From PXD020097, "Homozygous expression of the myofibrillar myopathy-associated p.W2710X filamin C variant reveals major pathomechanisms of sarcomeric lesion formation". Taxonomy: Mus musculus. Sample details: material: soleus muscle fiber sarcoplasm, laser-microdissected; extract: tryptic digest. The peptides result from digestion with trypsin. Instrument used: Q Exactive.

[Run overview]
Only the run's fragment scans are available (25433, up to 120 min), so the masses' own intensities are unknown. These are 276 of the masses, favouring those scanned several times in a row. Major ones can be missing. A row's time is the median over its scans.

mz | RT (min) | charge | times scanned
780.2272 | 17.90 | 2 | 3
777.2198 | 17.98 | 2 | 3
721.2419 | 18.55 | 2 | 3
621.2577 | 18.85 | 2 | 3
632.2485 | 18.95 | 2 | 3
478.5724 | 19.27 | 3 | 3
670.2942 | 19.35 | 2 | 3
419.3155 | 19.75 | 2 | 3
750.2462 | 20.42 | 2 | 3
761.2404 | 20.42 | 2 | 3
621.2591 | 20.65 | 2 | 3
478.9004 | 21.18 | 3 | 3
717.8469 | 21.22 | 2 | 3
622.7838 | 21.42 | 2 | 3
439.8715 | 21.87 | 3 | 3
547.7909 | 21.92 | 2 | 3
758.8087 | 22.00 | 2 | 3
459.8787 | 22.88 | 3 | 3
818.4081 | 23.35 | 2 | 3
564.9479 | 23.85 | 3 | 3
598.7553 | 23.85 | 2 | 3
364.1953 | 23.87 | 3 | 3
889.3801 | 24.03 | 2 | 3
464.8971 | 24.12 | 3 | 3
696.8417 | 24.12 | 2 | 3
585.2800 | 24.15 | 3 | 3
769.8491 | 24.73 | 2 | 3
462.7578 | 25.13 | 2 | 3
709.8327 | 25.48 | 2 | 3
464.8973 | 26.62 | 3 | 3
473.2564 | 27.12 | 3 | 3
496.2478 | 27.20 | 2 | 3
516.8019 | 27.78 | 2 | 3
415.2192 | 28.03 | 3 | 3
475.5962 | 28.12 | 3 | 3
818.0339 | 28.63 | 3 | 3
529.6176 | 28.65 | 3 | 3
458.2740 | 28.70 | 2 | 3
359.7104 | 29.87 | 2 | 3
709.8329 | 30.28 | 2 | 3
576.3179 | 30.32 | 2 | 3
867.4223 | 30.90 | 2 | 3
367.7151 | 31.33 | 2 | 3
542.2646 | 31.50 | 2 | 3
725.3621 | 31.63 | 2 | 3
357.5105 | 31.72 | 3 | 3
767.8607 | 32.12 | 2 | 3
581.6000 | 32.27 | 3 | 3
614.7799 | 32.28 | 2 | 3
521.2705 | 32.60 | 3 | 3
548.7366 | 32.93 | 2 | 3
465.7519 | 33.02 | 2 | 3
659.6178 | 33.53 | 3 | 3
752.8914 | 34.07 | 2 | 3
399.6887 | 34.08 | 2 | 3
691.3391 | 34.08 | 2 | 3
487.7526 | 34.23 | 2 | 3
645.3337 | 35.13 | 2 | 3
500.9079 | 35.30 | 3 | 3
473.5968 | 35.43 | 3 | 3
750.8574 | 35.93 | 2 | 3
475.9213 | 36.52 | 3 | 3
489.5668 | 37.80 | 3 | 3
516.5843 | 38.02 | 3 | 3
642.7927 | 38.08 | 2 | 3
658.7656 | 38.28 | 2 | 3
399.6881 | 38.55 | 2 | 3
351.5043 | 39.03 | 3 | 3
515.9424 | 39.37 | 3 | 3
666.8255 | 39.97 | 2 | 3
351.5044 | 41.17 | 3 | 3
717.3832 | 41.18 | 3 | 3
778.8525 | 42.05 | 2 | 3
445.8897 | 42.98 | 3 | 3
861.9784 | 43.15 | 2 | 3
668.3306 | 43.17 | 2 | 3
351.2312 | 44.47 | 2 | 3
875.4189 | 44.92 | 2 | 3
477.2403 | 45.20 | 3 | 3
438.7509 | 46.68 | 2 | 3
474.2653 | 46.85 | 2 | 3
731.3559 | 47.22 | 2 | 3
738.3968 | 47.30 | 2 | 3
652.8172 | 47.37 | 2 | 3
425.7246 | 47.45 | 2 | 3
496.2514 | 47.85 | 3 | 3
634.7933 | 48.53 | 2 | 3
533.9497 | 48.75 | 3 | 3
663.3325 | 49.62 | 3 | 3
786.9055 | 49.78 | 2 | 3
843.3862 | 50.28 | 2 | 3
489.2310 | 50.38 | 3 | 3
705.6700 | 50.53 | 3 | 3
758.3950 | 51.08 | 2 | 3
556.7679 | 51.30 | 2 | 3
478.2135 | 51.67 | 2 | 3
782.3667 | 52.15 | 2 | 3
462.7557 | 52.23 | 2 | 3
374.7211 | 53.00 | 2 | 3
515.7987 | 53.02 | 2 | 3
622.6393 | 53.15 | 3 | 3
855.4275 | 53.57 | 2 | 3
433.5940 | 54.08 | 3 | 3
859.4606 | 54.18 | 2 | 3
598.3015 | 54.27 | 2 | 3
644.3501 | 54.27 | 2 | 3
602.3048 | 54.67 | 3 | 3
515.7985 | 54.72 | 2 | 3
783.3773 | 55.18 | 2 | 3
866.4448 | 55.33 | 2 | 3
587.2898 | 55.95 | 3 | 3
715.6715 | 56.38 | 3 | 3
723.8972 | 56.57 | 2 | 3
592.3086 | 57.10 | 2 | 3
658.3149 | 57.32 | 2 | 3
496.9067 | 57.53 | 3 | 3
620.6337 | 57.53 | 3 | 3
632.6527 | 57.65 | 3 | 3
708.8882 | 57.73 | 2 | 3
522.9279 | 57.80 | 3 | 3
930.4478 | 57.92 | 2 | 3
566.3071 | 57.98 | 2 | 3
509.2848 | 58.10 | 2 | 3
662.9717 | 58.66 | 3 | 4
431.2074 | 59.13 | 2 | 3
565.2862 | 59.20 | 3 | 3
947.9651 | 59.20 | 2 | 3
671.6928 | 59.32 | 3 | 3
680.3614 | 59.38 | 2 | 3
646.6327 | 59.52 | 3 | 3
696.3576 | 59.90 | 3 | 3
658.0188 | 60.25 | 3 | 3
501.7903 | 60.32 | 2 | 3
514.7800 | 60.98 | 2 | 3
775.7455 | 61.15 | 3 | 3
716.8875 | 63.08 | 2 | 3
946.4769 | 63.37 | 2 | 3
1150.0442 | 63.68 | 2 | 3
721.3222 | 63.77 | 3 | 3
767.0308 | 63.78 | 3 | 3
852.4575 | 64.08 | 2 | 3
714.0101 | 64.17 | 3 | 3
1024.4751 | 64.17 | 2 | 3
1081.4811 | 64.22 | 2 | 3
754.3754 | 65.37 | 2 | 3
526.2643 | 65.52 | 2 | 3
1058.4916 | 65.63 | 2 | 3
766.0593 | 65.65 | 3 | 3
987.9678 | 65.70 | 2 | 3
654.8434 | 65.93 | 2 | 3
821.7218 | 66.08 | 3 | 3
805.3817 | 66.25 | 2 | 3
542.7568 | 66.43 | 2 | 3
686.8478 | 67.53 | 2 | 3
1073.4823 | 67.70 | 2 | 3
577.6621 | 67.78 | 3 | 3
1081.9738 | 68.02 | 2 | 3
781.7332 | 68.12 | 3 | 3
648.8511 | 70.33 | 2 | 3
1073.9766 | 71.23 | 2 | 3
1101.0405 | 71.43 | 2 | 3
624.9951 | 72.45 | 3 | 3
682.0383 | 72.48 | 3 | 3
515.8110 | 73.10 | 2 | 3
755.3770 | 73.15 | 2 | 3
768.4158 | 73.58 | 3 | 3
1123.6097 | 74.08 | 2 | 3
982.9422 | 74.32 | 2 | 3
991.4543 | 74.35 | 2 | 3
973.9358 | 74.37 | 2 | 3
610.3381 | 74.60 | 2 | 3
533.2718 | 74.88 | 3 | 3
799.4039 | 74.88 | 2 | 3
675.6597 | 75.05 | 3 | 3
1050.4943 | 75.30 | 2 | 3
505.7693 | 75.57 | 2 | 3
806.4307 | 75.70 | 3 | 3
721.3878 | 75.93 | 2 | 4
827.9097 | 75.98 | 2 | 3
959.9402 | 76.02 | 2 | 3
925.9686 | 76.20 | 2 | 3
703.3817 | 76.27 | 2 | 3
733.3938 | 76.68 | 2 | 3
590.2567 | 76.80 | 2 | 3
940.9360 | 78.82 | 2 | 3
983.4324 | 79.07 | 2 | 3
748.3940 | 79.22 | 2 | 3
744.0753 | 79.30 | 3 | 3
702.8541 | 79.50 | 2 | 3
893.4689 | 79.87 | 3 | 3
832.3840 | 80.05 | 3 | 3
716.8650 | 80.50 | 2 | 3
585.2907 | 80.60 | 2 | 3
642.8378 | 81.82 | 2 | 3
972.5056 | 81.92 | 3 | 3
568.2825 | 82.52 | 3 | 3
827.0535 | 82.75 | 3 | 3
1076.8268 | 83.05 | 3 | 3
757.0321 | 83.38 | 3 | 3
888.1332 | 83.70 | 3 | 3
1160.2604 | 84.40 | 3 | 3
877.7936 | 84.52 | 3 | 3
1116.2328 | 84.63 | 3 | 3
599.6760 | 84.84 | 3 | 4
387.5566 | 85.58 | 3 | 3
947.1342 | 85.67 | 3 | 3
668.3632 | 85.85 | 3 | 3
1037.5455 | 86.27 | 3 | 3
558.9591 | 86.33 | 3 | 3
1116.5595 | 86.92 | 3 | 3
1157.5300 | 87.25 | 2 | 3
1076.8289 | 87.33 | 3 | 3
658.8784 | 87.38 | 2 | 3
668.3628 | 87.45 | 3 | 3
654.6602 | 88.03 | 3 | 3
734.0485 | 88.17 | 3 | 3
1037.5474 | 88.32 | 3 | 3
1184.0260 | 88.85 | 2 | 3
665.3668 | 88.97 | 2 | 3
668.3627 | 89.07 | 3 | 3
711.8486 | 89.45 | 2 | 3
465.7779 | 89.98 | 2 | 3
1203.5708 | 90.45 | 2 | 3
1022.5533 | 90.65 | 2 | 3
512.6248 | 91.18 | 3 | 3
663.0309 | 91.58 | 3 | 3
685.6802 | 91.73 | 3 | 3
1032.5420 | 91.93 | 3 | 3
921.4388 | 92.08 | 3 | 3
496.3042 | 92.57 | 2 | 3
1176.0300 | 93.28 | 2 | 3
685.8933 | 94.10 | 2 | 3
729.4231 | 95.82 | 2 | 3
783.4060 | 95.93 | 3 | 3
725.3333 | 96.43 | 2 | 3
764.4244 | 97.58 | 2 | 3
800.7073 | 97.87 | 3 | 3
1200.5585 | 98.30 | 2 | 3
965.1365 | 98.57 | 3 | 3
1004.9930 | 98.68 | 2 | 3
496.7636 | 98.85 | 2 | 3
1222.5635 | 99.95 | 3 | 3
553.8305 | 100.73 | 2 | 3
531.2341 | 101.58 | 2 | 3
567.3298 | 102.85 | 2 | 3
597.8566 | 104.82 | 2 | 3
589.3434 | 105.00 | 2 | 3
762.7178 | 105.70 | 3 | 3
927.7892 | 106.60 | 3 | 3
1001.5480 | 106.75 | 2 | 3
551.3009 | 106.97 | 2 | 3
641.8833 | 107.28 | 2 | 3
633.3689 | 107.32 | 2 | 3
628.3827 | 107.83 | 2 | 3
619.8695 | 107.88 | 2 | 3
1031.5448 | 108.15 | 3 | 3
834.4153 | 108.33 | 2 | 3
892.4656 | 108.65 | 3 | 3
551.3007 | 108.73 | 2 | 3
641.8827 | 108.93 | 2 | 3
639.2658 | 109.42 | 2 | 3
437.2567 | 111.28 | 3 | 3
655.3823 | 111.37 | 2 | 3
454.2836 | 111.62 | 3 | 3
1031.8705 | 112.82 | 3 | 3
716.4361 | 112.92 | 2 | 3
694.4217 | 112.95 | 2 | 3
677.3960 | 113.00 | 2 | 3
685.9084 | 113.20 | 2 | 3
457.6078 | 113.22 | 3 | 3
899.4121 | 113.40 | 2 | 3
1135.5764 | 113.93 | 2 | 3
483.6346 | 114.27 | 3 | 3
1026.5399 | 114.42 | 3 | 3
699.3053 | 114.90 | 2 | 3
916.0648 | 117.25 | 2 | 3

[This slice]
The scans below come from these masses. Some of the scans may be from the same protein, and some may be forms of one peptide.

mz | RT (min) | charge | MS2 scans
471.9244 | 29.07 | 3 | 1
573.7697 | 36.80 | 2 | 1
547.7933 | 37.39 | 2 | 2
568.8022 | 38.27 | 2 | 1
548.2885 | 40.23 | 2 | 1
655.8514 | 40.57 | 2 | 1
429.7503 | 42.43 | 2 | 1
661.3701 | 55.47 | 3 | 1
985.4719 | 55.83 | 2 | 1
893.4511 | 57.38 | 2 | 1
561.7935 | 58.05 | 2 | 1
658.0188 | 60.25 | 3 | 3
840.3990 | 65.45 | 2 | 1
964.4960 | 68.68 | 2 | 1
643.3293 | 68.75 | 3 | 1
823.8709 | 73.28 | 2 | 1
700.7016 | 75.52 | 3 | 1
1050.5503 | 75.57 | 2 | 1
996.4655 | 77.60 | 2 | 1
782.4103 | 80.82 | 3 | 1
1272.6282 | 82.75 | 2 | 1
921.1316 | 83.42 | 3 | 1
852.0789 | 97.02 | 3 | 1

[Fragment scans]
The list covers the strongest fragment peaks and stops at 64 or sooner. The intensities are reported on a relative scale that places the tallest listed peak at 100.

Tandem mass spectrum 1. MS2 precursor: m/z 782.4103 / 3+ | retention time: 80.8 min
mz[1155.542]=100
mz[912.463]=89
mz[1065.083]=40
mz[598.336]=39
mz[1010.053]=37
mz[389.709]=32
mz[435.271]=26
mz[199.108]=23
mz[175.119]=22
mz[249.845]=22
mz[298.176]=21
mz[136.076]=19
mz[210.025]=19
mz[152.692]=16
Peptide: PTVLEHTVISLNEGEQYLFR
ID confidence: 0.90
From: Titin (Ttn, A2ASS6)
Peak labels:
175.119,y1
435.271,y3
598.336,y4
912.463,y7
1155.542,y9
199.108,b2
298.176,b3
389.709,b7++
136.076,imm Y

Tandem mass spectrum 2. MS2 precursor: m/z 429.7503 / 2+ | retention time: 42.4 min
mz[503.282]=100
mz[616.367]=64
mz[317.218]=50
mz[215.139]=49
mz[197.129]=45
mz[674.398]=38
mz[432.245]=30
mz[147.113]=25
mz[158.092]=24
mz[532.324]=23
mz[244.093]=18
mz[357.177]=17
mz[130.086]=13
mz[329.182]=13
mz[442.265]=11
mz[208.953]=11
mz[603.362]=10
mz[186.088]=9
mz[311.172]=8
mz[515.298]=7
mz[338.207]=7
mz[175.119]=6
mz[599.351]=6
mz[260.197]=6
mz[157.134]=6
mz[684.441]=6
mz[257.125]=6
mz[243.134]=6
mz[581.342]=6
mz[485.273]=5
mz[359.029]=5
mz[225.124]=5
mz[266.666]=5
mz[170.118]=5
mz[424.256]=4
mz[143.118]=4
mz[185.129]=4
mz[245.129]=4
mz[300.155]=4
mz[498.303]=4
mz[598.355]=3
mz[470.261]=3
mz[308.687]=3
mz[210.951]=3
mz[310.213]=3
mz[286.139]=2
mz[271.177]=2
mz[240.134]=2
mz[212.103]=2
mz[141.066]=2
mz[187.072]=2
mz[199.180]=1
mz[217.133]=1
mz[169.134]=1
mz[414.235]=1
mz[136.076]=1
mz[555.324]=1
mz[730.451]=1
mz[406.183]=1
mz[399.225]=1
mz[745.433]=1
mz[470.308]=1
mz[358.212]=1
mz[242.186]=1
Peptide: EIIADGLK
ID confidence: 0.99
From: Titin (Ttn, A2ASS6)
Peak labels:
147.113,y1
260.197,y2
317.218,y3
432.245,y4
503.282,y5
616.367,y6
308.687,y6++
243.134,b2
130.086,y1-NH3
242.186,y2-H2O
414.235,y4-H2O
485.273,y5-H2O
598.355,y6-H2O
225.124,b2-H2O
338.207,b3-H2O
215.139,a2
157.134,int IA-CO
185.129,int IA
187.072,int AD
244.093,int ADG
286.139,int DGL
300.155,int IAD
357.177,int IADG

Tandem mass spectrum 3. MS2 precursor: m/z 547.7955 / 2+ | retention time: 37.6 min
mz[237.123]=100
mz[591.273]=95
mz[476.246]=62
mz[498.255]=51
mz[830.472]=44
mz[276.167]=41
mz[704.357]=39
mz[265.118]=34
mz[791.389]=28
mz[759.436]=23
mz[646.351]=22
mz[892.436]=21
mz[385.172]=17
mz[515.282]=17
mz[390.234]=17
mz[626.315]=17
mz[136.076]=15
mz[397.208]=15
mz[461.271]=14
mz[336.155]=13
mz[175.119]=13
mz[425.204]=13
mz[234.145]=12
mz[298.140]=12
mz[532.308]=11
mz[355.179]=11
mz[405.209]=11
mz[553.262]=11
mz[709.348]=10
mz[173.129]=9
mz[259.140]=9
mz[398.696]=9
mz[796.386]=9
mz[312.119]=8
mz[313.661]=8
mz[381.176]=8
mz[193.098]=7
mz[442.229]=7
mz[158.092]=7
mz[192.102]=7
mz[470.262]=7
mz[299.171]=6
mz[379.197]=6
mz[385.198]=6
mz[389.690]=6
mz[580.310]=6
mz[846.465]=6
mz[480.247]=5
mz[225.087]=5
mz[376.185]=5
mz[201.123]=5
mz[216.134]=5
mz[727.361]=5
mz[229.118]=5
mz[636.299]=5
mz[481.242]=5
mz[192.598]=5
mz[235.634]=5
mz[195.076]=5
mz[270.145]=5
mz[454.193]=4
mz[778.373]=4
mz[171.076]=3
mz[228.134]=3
Peptide: TYALNAAGVSK
ID confidence: 0.99
From: Titin (Ttn, A2ASS6)
Peak labels:
234.145,y2
390.234,y4
461.271,y5
532.308,y6
646.351,y7
759.436,y8
830.472,y9
265.118,b2
336.155,b3
216.134,y2-H2O
515.282,y6-NH3
237.123,a2
228.134,int AGV
299.171,int ALN
136.076,imm Y

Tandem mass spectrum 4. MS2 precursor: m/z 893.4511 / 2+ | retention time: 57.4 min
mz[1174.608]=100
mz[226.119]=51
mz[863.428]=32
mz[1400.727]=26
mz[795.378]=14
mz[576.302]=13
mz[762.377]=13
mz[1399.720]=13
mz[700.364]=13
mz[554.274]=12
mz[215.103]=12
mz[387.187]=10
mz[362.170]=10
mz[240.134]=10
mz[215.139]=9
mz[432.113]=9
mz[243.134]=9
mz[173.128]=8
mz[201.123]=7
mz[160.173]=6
Peptide: VTGEPQPTITWTK[Formyl]DGK
ID confidence: 0.40
Alternatives: other [0.60]
From: Titin (Ttn, A2ASS6), if the peptide is right
Peak labels:
576.302,y5
762.377,y6
863.428,y7
1174.608,y10
1399.720,y12
700.364,y12++
201.123,b2
387.187,b4
240.134,b3-H2O
173.128,a2
215.139,int TI
226.119,int PQ

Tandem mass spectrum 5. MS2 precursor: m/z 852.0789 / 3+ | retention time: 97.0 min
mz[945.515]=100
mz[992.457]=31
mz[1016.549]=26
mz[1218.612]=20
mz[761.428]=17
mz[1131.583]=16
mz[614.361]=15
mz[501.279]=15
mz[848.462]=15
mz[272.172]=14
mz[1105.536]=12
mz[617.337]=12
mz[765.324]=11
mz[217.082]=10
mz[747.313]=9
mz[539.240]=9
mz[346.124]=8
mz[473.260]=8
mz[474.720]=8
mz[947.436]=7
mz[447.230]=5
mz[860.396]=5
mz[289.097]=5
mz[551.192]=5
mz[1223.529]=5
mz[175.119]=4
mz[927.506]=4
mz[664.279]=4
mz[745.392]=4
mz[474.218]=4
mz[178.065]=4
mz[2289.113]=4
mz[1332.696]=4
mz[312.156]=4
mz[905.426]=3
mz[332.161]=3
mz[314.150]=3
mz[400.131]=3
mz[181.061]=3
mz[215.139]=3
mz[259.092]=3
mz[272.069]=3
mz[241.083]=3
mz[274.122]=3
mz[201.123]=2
Peptide: C[Carbamidomethyl]QFDLTLSEELSDAPSFITQPR
ID confidence: 0.99
From: Titin (Ttn, A2ASS6)
Peak labels:
175.119,y1
272.172,y2
501.279,y4
614.361,y5
761.428,y6
848.462,y7
945.515,y8
473.260,y8++
1016.549,y9
1131.583,y10
1218.612,y11
289.097,b2
551.192,b4
664.279,b5
765.324,b6
1223.529,b10
927.506,y8-H2O
272.069,b2-NH3
747.313,b6-H2O
860.396,b7-H2O
947.436,b8-H2O
201.123,int LS
215.139,int LT
217.082,int SE
241.083,int EE-H2O
259.092,int EE
314.150,int PSF-H2O
332.161,int PSF
346.124,int SEE

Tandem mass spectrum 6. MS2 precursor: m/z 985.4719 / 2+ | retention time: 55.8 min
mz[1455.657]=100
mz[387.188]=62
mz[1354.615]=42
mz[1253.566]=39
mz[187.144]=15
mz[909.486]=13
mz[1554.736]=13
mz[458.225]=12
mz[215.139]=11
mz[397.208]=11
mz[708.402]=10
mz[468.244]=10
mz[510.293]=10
Peptide: TINSVTTDDDAEYTVVAR
ID confidence: 0.90
From: Titin (Ttn, A2ASS6)
Peak labels:
708.402,y6
1253.566,y11
1354.615,y12
1455.657,y13
1554.736,y14
215.139,b2
187.144,a2

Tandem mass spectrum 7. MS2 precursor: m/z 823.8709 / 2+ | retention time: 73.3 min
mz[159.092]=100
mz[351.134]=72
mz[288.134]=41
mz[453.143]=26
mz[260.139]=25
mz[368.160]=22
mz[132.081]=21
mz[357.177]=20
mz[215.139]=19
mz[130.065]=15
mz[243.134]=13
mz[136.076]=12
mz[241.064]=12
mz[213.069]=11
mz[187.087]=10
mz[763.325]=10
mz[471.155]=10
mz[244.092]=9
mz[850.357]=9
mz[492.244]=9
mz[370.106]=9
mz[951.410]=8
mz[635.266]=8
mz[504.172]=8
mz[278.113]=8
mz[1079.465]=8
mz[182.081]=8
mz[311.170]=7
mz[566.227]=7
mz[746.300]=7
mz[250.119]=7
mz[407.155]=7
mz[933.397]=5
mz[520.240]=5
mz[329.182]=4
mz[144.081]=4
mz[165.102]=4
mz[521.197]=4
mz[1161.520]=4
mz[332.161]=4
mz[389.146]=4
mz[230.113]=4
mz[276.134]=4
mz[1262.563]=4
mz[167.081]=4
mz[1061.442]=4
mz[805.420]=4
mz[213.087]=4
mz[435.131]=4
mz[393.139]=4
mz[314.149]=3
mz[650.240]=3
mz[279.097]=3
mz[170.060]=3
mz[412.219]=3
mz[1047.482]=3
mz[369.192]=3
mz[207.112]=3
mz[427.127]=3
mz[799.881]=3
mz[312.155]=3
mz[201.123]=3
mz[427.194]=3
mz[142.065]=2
Peptide: IENYDQSTQVTWY
ID confidence: 0.99
From: Titin (Ttn, A2ASS6)
Peak labels:
182.081,y1
368.160,y2
243.134,b2
357.177,b3
520.240,b4
635.266,b5
763.325,b6
850.357,b7
951.410,b8
1079.465,b9
746.300,b6-NH3
933.397,b8-H2O
1262.563,b11-NH3
215.139,a2
329.182,a3
492.244,a4
201.123,int VT
230.113,int TQ
244.092,int EN
250.119,int NY-CO
260.139,int TW-CO
278.113,int NY
279.097,int YD
288.134,int TW
389.146,int ENY-H2O
393.139,int NYD
407.155,int ENY
521.197,int NYDQ
136.076,imm Y
159.092,imm W

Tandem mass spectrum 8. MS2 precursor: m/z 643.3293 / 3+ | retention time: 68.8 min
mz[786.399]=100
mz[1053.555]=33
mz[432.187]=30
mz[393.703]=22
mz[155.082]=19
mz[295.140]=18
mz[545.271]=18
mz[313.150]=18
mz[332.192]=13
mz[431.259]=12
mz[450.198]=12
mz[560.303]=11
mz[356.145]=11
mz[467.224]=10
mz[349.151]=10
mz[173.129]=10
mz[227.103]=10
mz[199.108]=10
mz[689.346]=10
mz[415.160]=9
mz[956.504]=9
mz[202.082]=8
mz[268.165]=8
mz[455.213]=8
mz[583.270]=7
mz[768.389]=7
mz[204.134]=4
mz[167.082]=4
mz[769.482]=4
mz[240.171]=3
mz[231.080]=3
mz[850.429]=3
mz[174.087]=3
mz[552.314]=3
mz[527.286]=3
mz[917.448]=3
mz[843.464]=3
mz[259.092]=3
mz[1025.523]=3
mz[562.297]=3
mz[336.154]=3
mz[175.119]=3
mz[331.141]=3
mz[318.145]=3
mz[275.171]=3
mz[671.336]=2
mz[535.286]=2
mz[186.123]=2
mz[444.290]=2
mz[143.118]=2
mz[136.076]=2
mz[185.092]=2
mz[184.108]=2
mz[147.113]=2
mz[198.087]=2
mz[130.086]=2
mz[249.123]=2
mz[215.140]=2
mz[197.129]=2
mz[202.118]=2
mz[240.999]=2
Peptide: NSFTIPSQPGIPEEVGAGK
ID confidence: 0.99
From: Titin (Ttn, A2ASS6)
Peak labels:
147.113,y1
204.134,y2
275.171,y3
332.192,y4
431.259,y5
560.303,y6
689.346,y7
786.399,y8
393.703,y8++
956.504,y10
1053.555,y11
527.286,y11++
202.082,b2
349.151,b3
450.198,b4
130.086,y1-NH3
186.123,y2-H2O
671.336,y7-H2O
768.389,y8-H2O
331.141,b3-H2O
432.187,b4-H2O
545.271,b5-H2O
174.087,a2
155.082,int PG
167.082,int PS-H2O
185.092,int PS
197.129,int TI-H2O
199.108,int PE-CO
215.140,int TI
227.103,int PE
249.123,int FT
259.092,int EE
268.165,int PGI
295.140,int PSQ-H2O
313.150,int PSQ
318.145,int SFT-H2O
336.154,int SFT
356.145,int PEE
455.213,int PEEV
467.224,int PSQPG
583.270,int PEEVGA

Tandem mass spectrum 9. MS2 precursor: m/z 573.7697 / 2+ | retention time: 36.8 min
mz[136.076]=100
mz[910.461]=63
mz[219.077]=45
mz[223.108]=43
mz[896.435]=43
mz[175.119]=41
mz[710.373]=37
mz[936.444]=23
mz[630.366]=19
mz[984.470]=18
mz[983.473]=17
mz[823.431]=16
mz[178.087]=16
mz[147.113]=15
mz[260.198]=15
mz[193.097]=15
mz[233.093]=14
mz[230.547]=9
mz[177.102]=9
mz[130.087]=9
Peptide: YSADGTYELK
ID confidence: 0.99
From: Titin (Ttn, A2ASS6)
Peak labels:
147.113,y1
260.198,y2
710.373,y6
896.435,y8
983.473,y9
130.087,y1-NH3
233.093,b2-H2O
223.108,a2
136.076,imm Y
984.470,y9 13C

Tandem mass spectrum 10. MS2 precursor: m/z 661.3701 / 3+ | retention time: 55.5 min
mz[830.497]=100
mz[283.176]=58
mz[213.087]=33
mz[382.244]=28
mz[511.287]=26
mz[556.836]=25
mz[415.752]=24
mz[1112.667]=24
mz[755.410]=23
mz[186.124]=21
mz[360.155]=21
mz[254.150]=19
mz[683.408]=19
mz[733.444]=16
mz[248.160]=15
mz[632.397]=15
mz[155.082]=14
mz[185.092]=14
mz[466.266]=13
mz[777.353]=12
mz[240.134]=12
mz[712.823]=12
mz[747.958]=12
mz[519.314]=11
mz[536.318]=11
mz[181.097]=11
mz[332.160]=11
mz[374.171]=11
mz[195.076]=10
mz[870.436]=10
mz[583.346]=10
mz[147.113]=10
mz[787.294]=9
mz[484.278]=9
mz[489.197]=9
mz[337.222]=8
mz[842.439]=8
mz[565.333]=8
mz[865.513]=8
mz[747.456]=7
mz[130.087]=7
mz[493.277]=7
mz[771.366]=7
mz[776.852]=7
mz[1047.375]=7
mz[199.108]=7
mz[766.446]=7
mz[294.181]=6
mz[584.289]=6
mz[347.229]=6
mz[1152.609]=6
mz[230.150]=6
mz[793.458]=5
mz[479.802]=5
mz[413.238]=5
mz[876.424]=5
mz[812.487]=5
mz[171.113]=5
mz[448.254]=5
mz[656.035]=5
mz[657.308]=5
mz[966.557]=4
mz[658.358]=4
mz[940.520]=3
Peptide: [Formyl]-SPFEKPGVPGKPTITAVTK
ID confidence: 0.80
Alternatives: S[Formyl]PFEKPGVPGKPTITAVTK [0.05]
Positional isomers that this scan does not fully resolve.
From: Titin (Ttn, A2ASS6)
Peak labels for the leading candidate:
147.113,y1
248.160,y2
347.229,y3
519.314,y5
632.397,y6
733.444,y7
830.497,y8
415.752,y8++
479.802,y9++
1112.667,y11
556.836,y11++
683.408,y14++
747.456,y15++
213.087,b2
360.155,b3
489.197,b4
771.366,b7
870.436,b8
1152.609,b11
130.087,y1-NH3
230.150,y2-H2O
812.487,y8-H2O
195.076,b2-H2O
185.092,a2
332.160,a3
842.439,a8
155.082,int PG
171.113,int AV
181.097,int PT-H2O
186.124,int GK
199.108,int PT
254.150,int PGV
283.176,int KPG
374.171,int PFE
382.244,int KPGV
413.238,int PTIT
484.278,int PTITA
536.318,int PGVPGK
583.346,int PTITAV
747.958,y15++ 13C

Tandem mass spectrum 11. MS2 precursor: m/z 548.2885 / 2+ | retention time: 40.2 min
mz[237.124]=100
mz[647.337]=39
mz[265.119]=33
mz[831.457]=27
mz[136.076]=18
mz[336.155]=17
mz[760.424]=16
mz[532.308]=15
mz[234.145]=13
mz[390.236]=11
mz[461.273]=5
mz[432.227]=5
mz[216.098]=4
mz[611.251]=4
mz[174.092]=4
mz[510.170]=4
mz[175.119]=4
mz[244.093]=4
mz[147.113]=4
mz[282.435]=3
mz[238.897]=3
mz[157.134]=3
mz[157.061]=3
Relative to scan 3, the neutral mass is about 0.99 Da heavier. The peaks in common include scan 3's b2, b3, y2, y4, y5 and y6. Moved by the same mass: that scan's y7 to 647.337, y8 to 760.424, y9 to 831.457.
Peptide: TYALN[Deamidated]AAGVSK
ID confidence: 0.99
From: Titin (Ttn, A2ASS6)
Peak labels:
147.113,y1
234.145,y2
390.236,y4
461.273,y5
532.308,y6
647.337,y7
760.424,y8
831.457,y9
265.119,b2
336.155,b3
237.124,a2
136.076,imm Y

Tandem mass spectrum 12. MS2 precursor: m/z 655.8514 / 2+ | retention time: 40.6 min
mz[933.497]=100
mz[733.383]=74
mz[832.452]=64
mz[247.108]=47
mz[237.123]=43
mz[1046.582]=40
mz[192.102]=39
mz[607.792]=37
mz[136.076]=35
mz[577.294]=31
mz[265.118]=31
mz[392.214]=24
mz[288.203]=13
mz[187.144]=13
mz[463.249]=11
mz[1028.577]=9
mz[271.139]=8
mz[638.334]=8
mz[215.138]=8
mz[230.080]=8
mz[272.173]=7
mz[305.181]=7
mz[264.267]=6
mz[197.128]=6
Peptide: YTLTVK[Formyl]NASGTK
ID confidence: 0.90
From: Titin (Ttn, A2ASS6)
Peak labels:
305.181,y3
392.214,y4
463.249,y5
577.294,y6
733.383,y7
832.452,y8
933.497,y9
1046.582,y10
265.118,b2
1028.577,y10-H2O
247.108,b2-H2O
237.123,a2
187.144,int TL-CO
197.128,int TL-H2O
215.138,int TL
271.139,int K[Formyl]N
136.076,imm Y

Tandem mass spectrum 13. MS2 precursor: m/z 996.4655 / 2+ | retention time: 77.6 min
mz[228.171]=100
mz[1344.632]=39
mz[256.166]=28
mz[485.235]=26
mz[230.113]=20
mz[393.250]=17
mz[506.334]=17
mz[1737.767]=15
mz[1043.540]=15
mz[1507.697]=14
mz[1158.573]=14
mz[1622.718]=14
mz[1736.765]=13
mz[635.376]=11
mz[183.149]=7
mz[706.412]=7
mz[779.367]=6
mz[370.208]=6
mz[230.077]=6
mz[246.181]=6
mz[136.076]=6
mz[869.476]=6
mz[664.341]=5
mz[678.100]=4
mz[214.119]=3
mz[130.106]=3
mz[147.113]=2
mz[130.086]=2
Peptide: [Carbamidomethyl]-VVNDYGEDSSYAELFVK
ID confidence: 0.70
Alternatives: other [0.30]
From: Titin (Ttn, A2ASS6), if the peptide is right
Peak labels:
147.113,y1
246.181,y2
393.250,y3
506.334,y4
635.376,y5
706.412,y6
869.476,y7
1043.540,y9
1158.573,y10
1344.632,y12
1507.697,y13
1622.718,y14
1736.765,y15
256.166,b2
370.208,b3
485.235,b4
130.086,y1-NH3
228.171,a2
214.119,int VN
230.077,int ND
136.076,imm Y
1737.767,y15 13C

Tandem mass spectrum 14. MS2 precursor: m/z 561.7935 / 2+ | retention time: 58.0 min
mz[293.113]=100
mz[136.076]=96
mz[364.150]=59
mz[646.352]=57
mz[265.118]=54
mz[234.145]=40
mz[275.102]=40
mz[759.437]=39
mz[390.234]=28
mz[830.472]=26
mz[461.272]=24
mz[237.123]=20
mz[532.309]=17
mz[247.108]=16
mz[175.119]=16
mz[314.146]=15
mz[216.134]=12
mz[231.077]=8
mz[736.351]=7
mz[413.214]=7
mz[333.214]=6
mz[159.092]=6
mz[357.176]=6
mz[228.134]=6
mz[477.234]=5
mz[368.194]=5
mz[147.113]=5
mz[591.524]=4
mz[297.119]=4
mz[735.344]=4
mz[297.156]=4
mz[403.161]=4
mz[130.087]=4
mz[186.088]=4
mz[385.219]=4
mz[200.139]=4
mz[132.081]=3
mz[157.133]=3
Compared with scan 3, this peptide measures about 28.00 Da heavier. Recurring here: scan 3's y2, y4, y5, y6, y7, y8 and y9. Shifted by that mass: scan 3's b2 to 293.113, b3 to 364.150.
Peptide: [Formyl]-TYALNAAGVSK
ID confidence: 0.90
From: Titin (Ttn, A2ASS6)
Peak labels:
147.113,y1
234.145,y2
333.214,y3
390.234,y4
461.272,y5
532.309,y6
646.352,y7
759.437,y8
830.472,y9
293.113,b2
364.150,b3
477.234,b4
130.087,y1-NH3
216.134,y2-H2O
275.102,b2-H2O
265.118,a2
186.088,int NA
200.139,int LN-CO
228.134,int LN
314.146,int NAAG
136.076,imm Y

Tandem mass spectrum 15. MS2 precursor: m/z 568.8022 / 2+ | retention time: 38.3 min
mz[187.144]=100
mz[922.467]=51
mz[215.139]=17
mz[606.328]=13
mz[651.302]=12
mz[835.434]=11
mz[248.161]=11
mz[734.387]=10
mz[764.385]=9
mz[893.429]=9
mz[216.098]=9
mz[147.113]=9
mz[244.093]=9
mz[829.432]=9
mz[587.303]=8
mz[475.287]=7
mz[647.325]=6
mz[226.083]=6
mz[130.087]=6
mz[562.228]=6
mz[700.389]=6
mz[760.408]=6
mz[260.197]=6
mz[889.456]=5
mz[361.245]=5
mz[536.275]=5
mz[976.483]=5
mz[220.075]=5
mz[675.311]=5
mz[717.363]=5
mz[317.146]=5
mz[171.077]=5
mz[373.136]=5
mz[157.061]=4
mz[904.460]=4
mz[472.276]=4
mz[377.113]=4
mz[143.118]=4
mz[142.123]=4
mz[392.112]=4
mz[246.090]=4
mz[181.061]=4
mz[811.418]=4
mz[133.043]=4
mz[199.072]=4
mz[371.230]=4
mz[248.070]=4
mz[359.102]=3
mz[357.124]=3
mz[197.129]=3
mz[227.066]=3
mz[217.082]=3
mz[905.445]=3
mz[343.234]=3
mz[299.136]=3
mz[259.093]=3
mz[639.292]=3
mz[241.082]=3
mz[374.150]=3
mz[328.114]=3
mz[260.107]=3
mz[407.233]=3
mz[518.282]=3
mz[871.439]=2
Peptide: TLSTQMNITK
ID confidence: 0.99
From: Titin (Ttn, A2ASS6)
Peak labels:
147.113,y1
248.161,y2
361.245,y3
475.287,y4
606.328,y5
734.387,y6
835.434,y7
922.467,y8
518.282,y9++
215.139,b2
130.087,y1-NH3
343.234,y3-H2O
717.363,y6-NH3
904.460,y8-H2O
905.445,y8-NH3
197.129,b2-H2O
871.439,b8-H2O
187.144,a2
246.090,int MN
260.107,int QM
299.136,int STQ-H2O
317.146,int STQ
374.150,int QMN
Another precursor seems to contribute: NEEIDEM[Oxidation]IK/2 at m/z 568.76, with b2 244.093, y2 260.197, b3 373.136, y3 407.233, y4 536.275, y5 651.302, y6 764.385, y7 893.429

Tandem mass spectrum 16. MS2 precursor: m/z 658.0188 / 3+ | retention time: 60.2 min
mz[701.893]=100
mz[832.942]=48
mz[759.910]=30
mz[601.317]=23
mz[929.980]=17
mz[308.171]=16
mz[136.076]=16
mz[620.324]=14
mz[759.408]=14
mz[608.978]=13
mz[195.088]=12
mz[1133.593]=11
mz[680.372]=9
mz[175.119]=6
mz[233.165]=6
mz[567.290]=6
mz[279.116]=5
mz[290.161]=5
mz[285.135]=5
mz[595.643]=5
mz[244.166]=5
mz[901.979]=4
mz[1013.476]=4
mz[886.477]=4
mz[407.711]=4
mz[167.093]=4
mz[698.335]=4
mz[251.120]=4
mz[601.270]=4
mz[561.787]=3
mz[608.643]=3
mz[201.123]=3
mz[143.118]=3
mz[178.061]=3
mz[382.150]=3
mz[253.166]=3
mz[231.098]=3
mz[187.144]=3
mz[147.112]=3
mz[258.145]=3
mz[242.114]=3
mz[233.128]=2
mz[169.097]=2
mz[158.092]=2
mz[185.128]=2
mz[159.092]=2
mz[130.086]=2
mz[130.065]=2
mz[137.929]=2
Peptide: IGHFDIRPENIIYQTR
ID confidence: 0.99
From: Titin (Ttn, A2ASS6)
Peak labels:
175.119,y1
567.290,y4
680.372,y5
1133.593,y9
701.893,y11++
759.408,y12++
832.942,y13++
601.317,y14+++
929.980,y15++
620.324,y15+++
308.171,b3
158.092,y1-NH3
290.161,b3-H2O
143.118,a2
167.093,int GH-CO
195.088,int GH
285.135,int HF
136.076,imm Y

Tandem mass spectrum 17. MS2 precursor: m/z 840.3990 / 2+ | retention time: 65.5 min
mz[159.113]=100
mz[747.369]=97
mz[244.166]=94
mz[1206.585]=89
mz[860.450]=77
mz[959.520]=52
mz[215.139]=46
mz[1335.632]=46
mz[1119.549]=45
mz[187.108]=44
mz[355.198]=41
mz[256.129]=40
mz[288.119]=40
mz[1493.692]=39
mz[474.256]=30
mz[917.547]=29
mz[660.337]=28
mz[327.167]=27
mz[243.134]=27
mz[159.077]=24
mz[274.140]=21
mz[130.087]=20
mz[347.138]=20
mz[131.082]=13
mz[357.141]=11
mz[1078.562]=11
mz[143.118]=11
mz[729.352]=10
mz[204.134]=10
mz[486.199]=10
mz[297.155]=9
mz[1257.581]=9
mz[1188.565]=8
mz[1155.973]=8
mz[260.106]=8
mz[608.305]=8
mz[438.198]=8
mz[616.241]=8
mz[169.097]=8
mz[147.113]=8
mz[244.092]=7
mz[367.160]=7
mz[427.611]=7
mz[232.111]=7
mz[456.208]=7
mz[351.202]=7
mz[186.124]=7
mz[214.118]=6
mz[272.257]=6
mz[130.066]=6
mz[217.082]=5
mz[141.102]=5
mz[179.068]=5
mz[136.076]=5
Peptide: SVSAESC[Carbamidomethyl]VLSWTEPK
ID confidence: 0.99
From: Titin (Ttn, A2ASS6)
Peak labels:
147.113,y1
244.166,y2
474.256,y4
660.337,y5
747.369,y6
860.450,y7
959.520,y8
1119.549,y9
1206.585,y10
1335.632,y11
1493.692,y13
187.108,b2
274.140,b3
130.087,y1-NH3
355.198,y3-H2O
729.352,y6-H2O
1188.565,y10-H2O
169.097,b2-H2O
256.129,b3-H2O
327.167,b4-H2O
456.208,b5-H2O
159.113,a2
131.082,int SA-CO
159.077,int SA
217.082,int ES
232.111,int C[Carbamidomethyl]V-CO
260.106,int C[Carbamidomethyl]V
288.119,int SAE
347.138,int SC[Carbamidomethyl]V

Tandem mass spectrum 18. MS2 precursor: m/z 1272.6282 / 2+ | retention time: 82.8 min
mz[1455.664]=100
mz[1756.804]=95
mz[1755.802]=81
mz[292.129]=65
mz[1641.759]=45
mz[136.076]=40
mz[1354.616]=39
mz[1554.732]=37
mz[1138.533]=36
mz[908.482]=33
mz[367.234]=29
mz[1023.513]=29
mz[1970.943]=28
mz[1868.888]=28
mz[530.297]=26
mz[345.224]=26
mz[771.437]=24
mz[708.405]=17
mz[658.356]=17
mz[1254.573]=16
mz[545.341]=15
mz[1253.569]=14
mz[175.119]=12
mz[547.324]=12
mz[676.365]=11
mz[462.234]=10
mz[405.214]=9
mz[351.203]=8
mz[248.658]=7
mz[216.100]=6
Relative to scan 6, this peptide measures about 574.31 Da heavier. Recurring here: that scan's y6, y11, y12, y13 and y14.
Peptide: GLYQLTINSVTTDDDAEYTVVAR
ID confidence: 0.99
From: Titin (Ttn, A2ASS6)
Peak labels:
175.119,y1
345.224,y3
545.341,y5
708.405,y6
908.482,y8
1023.513,y9
1138.533,y10
1253.569,y11
1354.616,y12
1455.664,y13
1554.732,y14
1641.759,y15
1755.802,y16
1868.888,y17
462.234,b4
676.365,b6
658.356,b6-H2O
771.437,b7-H2O
292.129,int YQ
405.214,int LYQ
136.076,imm Y
1254.573,y11 13C
1756.804,y16 13C

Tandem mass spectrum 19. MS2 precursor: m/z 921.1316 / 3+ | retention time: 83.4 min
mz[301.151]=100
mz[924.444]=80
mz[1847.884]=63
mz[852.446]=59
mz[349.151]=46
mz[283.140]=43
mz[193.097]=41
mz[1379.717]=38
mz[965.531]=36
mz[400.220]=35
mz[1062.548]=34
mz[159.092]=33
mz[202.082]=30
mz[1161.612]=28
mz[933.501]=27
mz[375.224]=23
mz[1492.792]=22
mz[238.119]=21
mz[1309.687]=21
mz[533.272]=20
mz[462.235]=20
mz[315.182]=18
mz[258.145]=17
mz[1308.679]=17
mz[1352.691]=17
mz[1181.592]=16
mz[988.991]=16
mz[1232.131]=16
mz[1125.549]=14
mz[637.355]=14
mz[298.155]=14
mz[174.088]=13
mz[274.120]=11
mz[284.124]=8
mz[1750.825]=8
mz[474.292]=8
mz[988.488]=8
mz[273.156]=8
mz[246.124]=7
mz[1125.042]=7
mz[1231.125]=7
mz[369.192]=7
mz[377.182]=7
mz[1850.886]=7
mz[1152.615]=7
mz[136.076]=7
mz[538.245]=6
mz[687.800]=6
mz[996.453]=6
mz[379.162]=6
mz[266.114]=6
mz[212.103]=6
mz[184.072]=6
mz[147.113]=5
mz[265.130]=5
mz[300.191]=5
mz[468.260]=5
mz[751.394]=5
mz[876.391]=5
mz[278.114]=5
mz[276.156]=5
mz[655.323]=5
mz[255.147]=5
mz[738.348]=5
Peptide: NSVVISWKPPADDGGSWITNYVVEK
ID confidence: 0.99
From: Titin (Ttn, A2ASS6)
Peak labels:
147.113,y1
276.156,y2
375.224,y3
474.292,y4
637.355,y5
751.394,y6
852.446,y7
965.531,y8
1352.691,y12
1750.825,y16
1847.884,y17
924.444,y17++
988.488,y18++
1125.042,y20++
1181.592,y21++
1231.125,y22++
202.082,b2
301.151,b3
400.220,b4
258.145,y2-H2O
184.072,b2-H2O
283.140,b3-H2O
284.124,b3-NH3
174.088,a2
273.156,a3
246.124,int SW-CO
274.120,int SW
278.114,int NY
300.191,int VIS
315.182,int WK
377.182,int NYV
379.162,int TNY
136.076,imm Y
159.092,imm W
988.991,y18++ 13C
1125.549,y20++ 13C

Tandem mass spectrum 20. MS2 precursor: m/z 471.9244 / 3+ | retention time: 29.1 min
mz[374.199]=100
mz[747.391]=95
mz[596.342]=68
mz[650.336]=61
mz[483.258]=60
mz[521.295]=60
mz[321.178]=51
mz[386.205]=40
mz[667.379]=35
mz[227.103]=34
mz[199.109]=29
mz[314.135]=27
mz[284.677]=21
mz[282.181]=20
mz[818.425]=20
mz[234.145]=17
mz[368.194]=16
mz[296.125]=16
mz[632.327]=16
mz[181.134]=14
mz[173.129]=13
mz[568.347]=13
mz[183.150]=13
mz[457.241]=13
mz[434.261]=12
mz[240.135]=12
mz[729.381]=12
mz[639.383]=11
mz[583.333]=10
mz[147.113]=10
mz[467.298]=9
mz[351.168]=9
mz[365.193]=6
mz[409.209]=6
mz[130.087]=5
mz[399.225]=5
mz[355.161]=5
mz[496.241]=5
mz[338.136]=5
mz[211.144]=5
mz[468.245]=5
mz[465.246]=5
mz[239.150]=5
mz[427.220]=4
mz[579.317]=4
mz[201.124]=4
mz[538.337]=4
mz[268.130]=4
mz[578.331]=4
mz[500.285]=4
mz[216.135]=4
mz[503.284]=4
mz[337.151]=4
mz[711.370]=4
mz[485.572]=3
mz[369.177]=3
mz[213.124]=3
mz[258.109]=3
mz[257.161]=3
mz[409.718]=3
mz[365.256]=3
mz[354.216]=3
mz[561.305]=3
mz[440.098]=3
Peptide: KQEPIAPESISSK
ID confidence: 0.99
From: Titin (Ttn, A2ASS6)
Peak labels:
147.113,y1
234.145,y2
321.178,y3
434.261,y4
521.295,y5
650.336,y6
747.391,y7
374.199,y7++
818.425,y8
409.718,y8++
257.161,b2
386.205,b3
483.258,b4
596.342,b5
667.379,b6
130.087,y1-NH3
216.135,y2-H2O
503.284,y5-H2O
632.327,y6-H2O
729.381,y7-H2O
365.193,y7-H2O++
239.150,b2-H2O
240.135,b2-NH3
368.194,b3-H2O
369.177,b3-NH3
465.246,b4-H2O
578.331,b5-H2O
568.347,a5
639.383,a6
173.129,int SI-CO
183.150,int PI-CO
199.109,int EP-CO
201.124,int SI
211.144,int PI
227.103,int EP
258.109,int QE
282.181,int PIA
296.125,int PES-H2O
314.135,int PES
337.151,int QEP-H2O
355.161,int QEP
427.220,int PESI
468.245,int QEPI

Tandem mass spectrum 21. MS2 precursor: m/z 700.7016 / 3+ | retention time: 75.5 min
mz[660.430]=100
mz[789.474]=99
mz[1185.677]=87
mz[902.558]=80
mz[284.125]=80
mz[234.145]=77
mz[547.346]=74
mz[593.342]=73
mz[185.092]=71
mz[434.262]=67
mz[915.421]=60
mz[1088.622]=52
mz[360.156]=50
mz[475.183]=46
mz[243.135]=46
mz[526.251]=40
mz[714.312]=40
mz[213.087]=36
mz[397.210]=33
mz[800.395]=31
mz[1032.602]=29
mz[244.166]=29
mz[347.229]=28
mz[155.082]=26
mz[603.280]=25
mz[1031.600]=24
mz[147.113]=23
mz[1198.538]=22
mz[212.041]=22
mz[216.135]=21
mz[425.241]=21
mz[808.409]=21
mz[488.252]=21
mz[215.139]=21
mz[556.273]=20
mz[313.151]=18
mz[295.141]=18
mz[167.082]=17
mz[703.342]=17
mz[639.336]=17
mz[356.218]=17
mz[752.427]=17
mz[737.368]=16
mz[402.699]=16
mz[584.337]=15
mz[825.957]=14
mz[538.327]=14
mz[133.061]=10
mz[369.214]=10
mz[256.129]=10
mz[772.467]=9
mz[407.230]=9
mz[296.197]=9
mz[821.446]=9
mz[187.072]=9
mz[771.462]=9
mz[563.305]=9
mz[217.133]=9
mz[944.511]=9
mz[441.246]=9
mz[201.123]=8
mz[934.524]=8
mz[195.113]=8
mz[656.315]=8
Peptide: DPFDKPSQPGELEILSISK
ID confidence: 0.99
From: Titin (Ttn, A2ASS6)
Peak labels:
147.113,y1
234.145,y2
347.229,y3
434.262,y4
547.346,y5
660.430,y6
789.474,y7
902.558,y8
1031.600,y9
1088.622,y10
1185.677,y11
593.342,y11++
944.511,y17++
213.087,b2
360.156,b3
475.183,b4
603.280,b5
915.421,b8
1198.538,b11
656.315,b12++
216.135,y2-H2O
771.462,y7-H2O
584.337,y11-H2O++
526.251,b10-H2O++
185.092,a2
155.082,int PG
187.072,int GE
201.123,int LS
215.139,int EL-CO
243.135,int EL
284.125,int PGE
295.141,int PSQ-H2O
313.151,int PSQ
356.218,int LEI
397.210,int PGEL
441.246,int KPSQ
488.252,int PFDK
639.336,int PGELEI
1032.602,y9 13C

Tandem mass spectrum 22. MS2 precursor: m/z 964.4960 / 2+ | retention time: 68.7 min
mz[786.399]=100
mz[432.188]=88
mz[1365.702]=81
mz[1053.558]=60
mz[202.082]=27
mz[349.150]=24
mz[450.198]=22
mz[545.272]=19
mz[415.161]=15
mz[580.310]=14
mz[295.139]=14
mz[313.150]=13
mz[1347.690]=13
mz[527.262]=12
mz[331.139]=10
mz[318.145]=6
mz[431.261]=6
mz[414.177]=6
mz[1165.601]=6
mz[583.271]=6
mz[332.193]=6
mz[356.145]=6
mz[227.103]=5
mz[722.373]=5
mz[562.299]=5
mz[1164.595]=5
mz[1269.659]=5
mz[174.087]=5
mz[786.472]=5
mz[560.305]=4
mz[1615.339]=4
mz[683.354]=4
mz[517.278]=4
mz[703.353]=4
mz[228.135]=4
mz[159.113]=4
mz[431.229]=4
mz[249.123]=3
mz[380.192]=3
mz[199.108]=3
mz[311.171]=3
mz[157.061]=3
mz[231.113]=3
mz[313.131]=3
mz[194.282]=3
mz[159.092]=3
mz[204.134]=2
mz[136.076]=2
Same neutral mass as scan 8, at another charge and at about the same time. Recurring here: that scan's b3, b4, y2, y4, y5, y6, y8 and y11.
Peptide: NSFTIPSQPGIPEEVGAGK
ID confidence: 0.99
From: Titin (Ttn, A2ASS6)
Peak labels:
204.134,y2
332.193,y4
431.261,y5
560.305,y6
786.399,y8
1053.558,y11
1365.702,y14
683.354,y14++
202.082,b2
349.150,b3
450.198,b4
1164.595,y12-NH3
1347.690,y14-H2O
331.139,b3-H2O
432.188,b4-H2O
545.272,b5-H2O
174.087,a2
199.108,int PE-CO
227.103,int PE
228.135,int VGA
231.113,int FT-H2O
249.123,int FT
295.139,int PSQ-H2O
313.150,int PSQ
356.145,int PEE
580.310,int PSQPGI
583.271,int PEEVGA
1165.601,y12-NH3 13C

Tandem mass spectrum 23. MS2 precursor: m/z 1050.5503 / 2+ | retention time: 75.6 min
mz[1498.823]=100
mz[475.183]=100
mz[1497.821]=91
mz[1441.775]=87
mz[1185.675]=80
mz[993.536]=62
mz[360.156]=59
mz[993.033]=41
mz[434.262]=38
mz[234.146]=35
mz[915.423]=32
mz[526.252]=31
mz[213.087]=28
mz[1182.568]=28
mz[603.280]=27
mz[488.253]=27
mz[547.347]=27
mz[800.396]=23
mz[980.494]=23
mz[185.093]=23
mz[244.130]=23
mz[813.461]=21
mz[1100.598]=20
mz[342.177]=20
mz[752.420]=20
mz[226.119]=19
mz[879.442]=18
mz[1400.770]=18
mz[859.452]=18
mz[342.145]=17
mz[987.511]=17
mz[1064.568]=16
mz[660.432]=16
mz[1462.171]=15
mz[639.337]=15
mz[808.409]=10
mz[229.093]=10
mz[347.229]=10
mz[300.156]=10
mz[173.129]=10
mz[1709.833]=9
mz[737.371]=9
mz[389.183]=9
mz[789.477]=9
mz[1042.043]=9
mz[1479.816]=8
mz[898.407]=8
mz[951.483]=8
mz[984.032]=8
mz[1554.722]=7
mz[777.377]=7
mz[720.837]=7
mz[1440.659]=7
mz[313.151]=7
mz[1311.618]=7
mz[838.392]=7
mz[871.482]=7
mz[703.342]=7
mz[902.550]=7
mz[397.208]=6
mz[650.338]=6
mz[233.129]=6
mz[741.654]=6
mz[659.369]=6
The same neutral mass as scan 21, in a different charge state and at about the same time. Recurring here: that scan's y2, y3, y4, y5, y6, y7, y8 and y11.
Peptide: DPFDKPSQPGELEILSISK
ID confidence: 0.99
From: Titin (Ttn, A2ASS6)
Peak labels:
234.146,y2
347.229,y3
434.262,y4
547.347,y5
660.432,y6
789.477,y7
902.550,y8
1185.675,y11
1400.770,y13
1497.821,y14
813.461,y15++
993.033,y18++
213.087,b2
360.156,b3
475.183,b4
603.280,b5
915.423,b8
1311.618,b12
1440.659,b13
720.837,b13++
777.377,b14++
1479.816,y14-H2O
984.032,y18-H2O++
342.145,b3-H2O
526.252,b10-H2O++
185.093,a2
1042.043,precursor-NH3++
226.119,int QP
244.130,int DK
300.156,int GEL
313.151,int PSQ
397.208,int PGEL
488.253,int PFDK
639.337,int PGELEI
993.536,y18++ 13C
1498.823,y14 13C

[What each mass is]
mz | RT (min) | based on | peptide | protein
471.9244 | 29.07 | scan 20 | KQEPIAPESISSK | Ttn
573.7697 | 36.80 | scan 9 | YSADGTYELK | Ttn
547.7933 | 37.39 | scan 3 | TYALNAAGVSK | Ttn
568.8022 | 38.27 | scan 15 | TLSTQMNITK | Ttn
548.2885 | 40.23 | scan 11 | TYALN[Deamidated]AAGVSK | Ttn
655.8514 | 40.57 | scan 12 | YTLTVK[Formyl]NASGTK | Ttn
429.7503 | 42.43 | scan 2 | EIIADGLK | Ttn
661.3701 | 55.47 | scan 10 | [Formyl]-SPFEKPGVPGKPTITAVTK (site uncertain) | Ttn
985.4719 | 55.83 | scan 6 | TINSVTTDDDAEYTVVAR | Ttn
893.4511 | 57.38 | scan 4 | VTGEPQPTITWTK[Formyl]DGK (only a guess) | Ttn, if the peptide is right
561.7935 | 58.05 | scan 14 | [Formyl]-TYALNAAGVSK | Ttn
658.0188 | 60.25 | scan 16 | IGHFDIRPENIIYQTR | Ttn
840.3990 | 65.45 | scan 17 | SVSAESC[Carbamidomethyl]VLSWTEPK | Ttn
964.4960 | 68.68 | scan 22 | NSFTIPSQPGIPEEVGAGK | Ttn
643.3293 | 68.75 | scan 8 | NSFTIPSQPGIPEEVGAGK | Ttn
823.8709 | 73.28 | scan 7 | IENYDQSTQVTWY | Ttn
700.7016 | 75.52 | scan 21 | DPFDKPSQPGELEILSISK | Ttn
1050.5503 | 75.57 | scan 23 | DPFDKPSQPGELEILSISK | Ttn
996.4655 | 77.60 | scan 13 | [Carbamidomethyl]-VVNDYGEDSSYAELFVK (uncertain) | Ttn, if the peptide is right
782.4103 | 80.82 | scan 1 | PTVLEHTVISLNEGEQYLFR | Ttn
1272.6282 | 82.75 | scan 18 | GLYQLTINSVTTDDDAEYTVVAR | Ttn
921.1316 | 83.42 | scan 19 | NSVVISWKPPADDGGSWITNYVVEK | Ttn
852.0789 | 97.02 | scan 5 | C[Carbamidomethyl]QFDLTLSEELSDAPSFITQPR | Ttn

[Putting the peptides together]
- Scans 1, 2, 3, 5, 6, 7, 8, 9, 10, 11, 12, 14, 15, 16, 17, 18, 19, 20, 21, 22 and 23: 17 peptides of Titin (Ttn, A2ASS6). These scans cover residues 30541-30555, 30704-30714, 30907-30918, 31024-31042, 31478-31497, 32215-32233, 32527-32551, 32609-32627, 32756-32763, 33156-33171, 33380-33392, 33534-33556, 34557-34566, 34628-34640, 34832-34841 and 34909-34930 of its 35213 residues. Scans 4 and 13 may belong here too.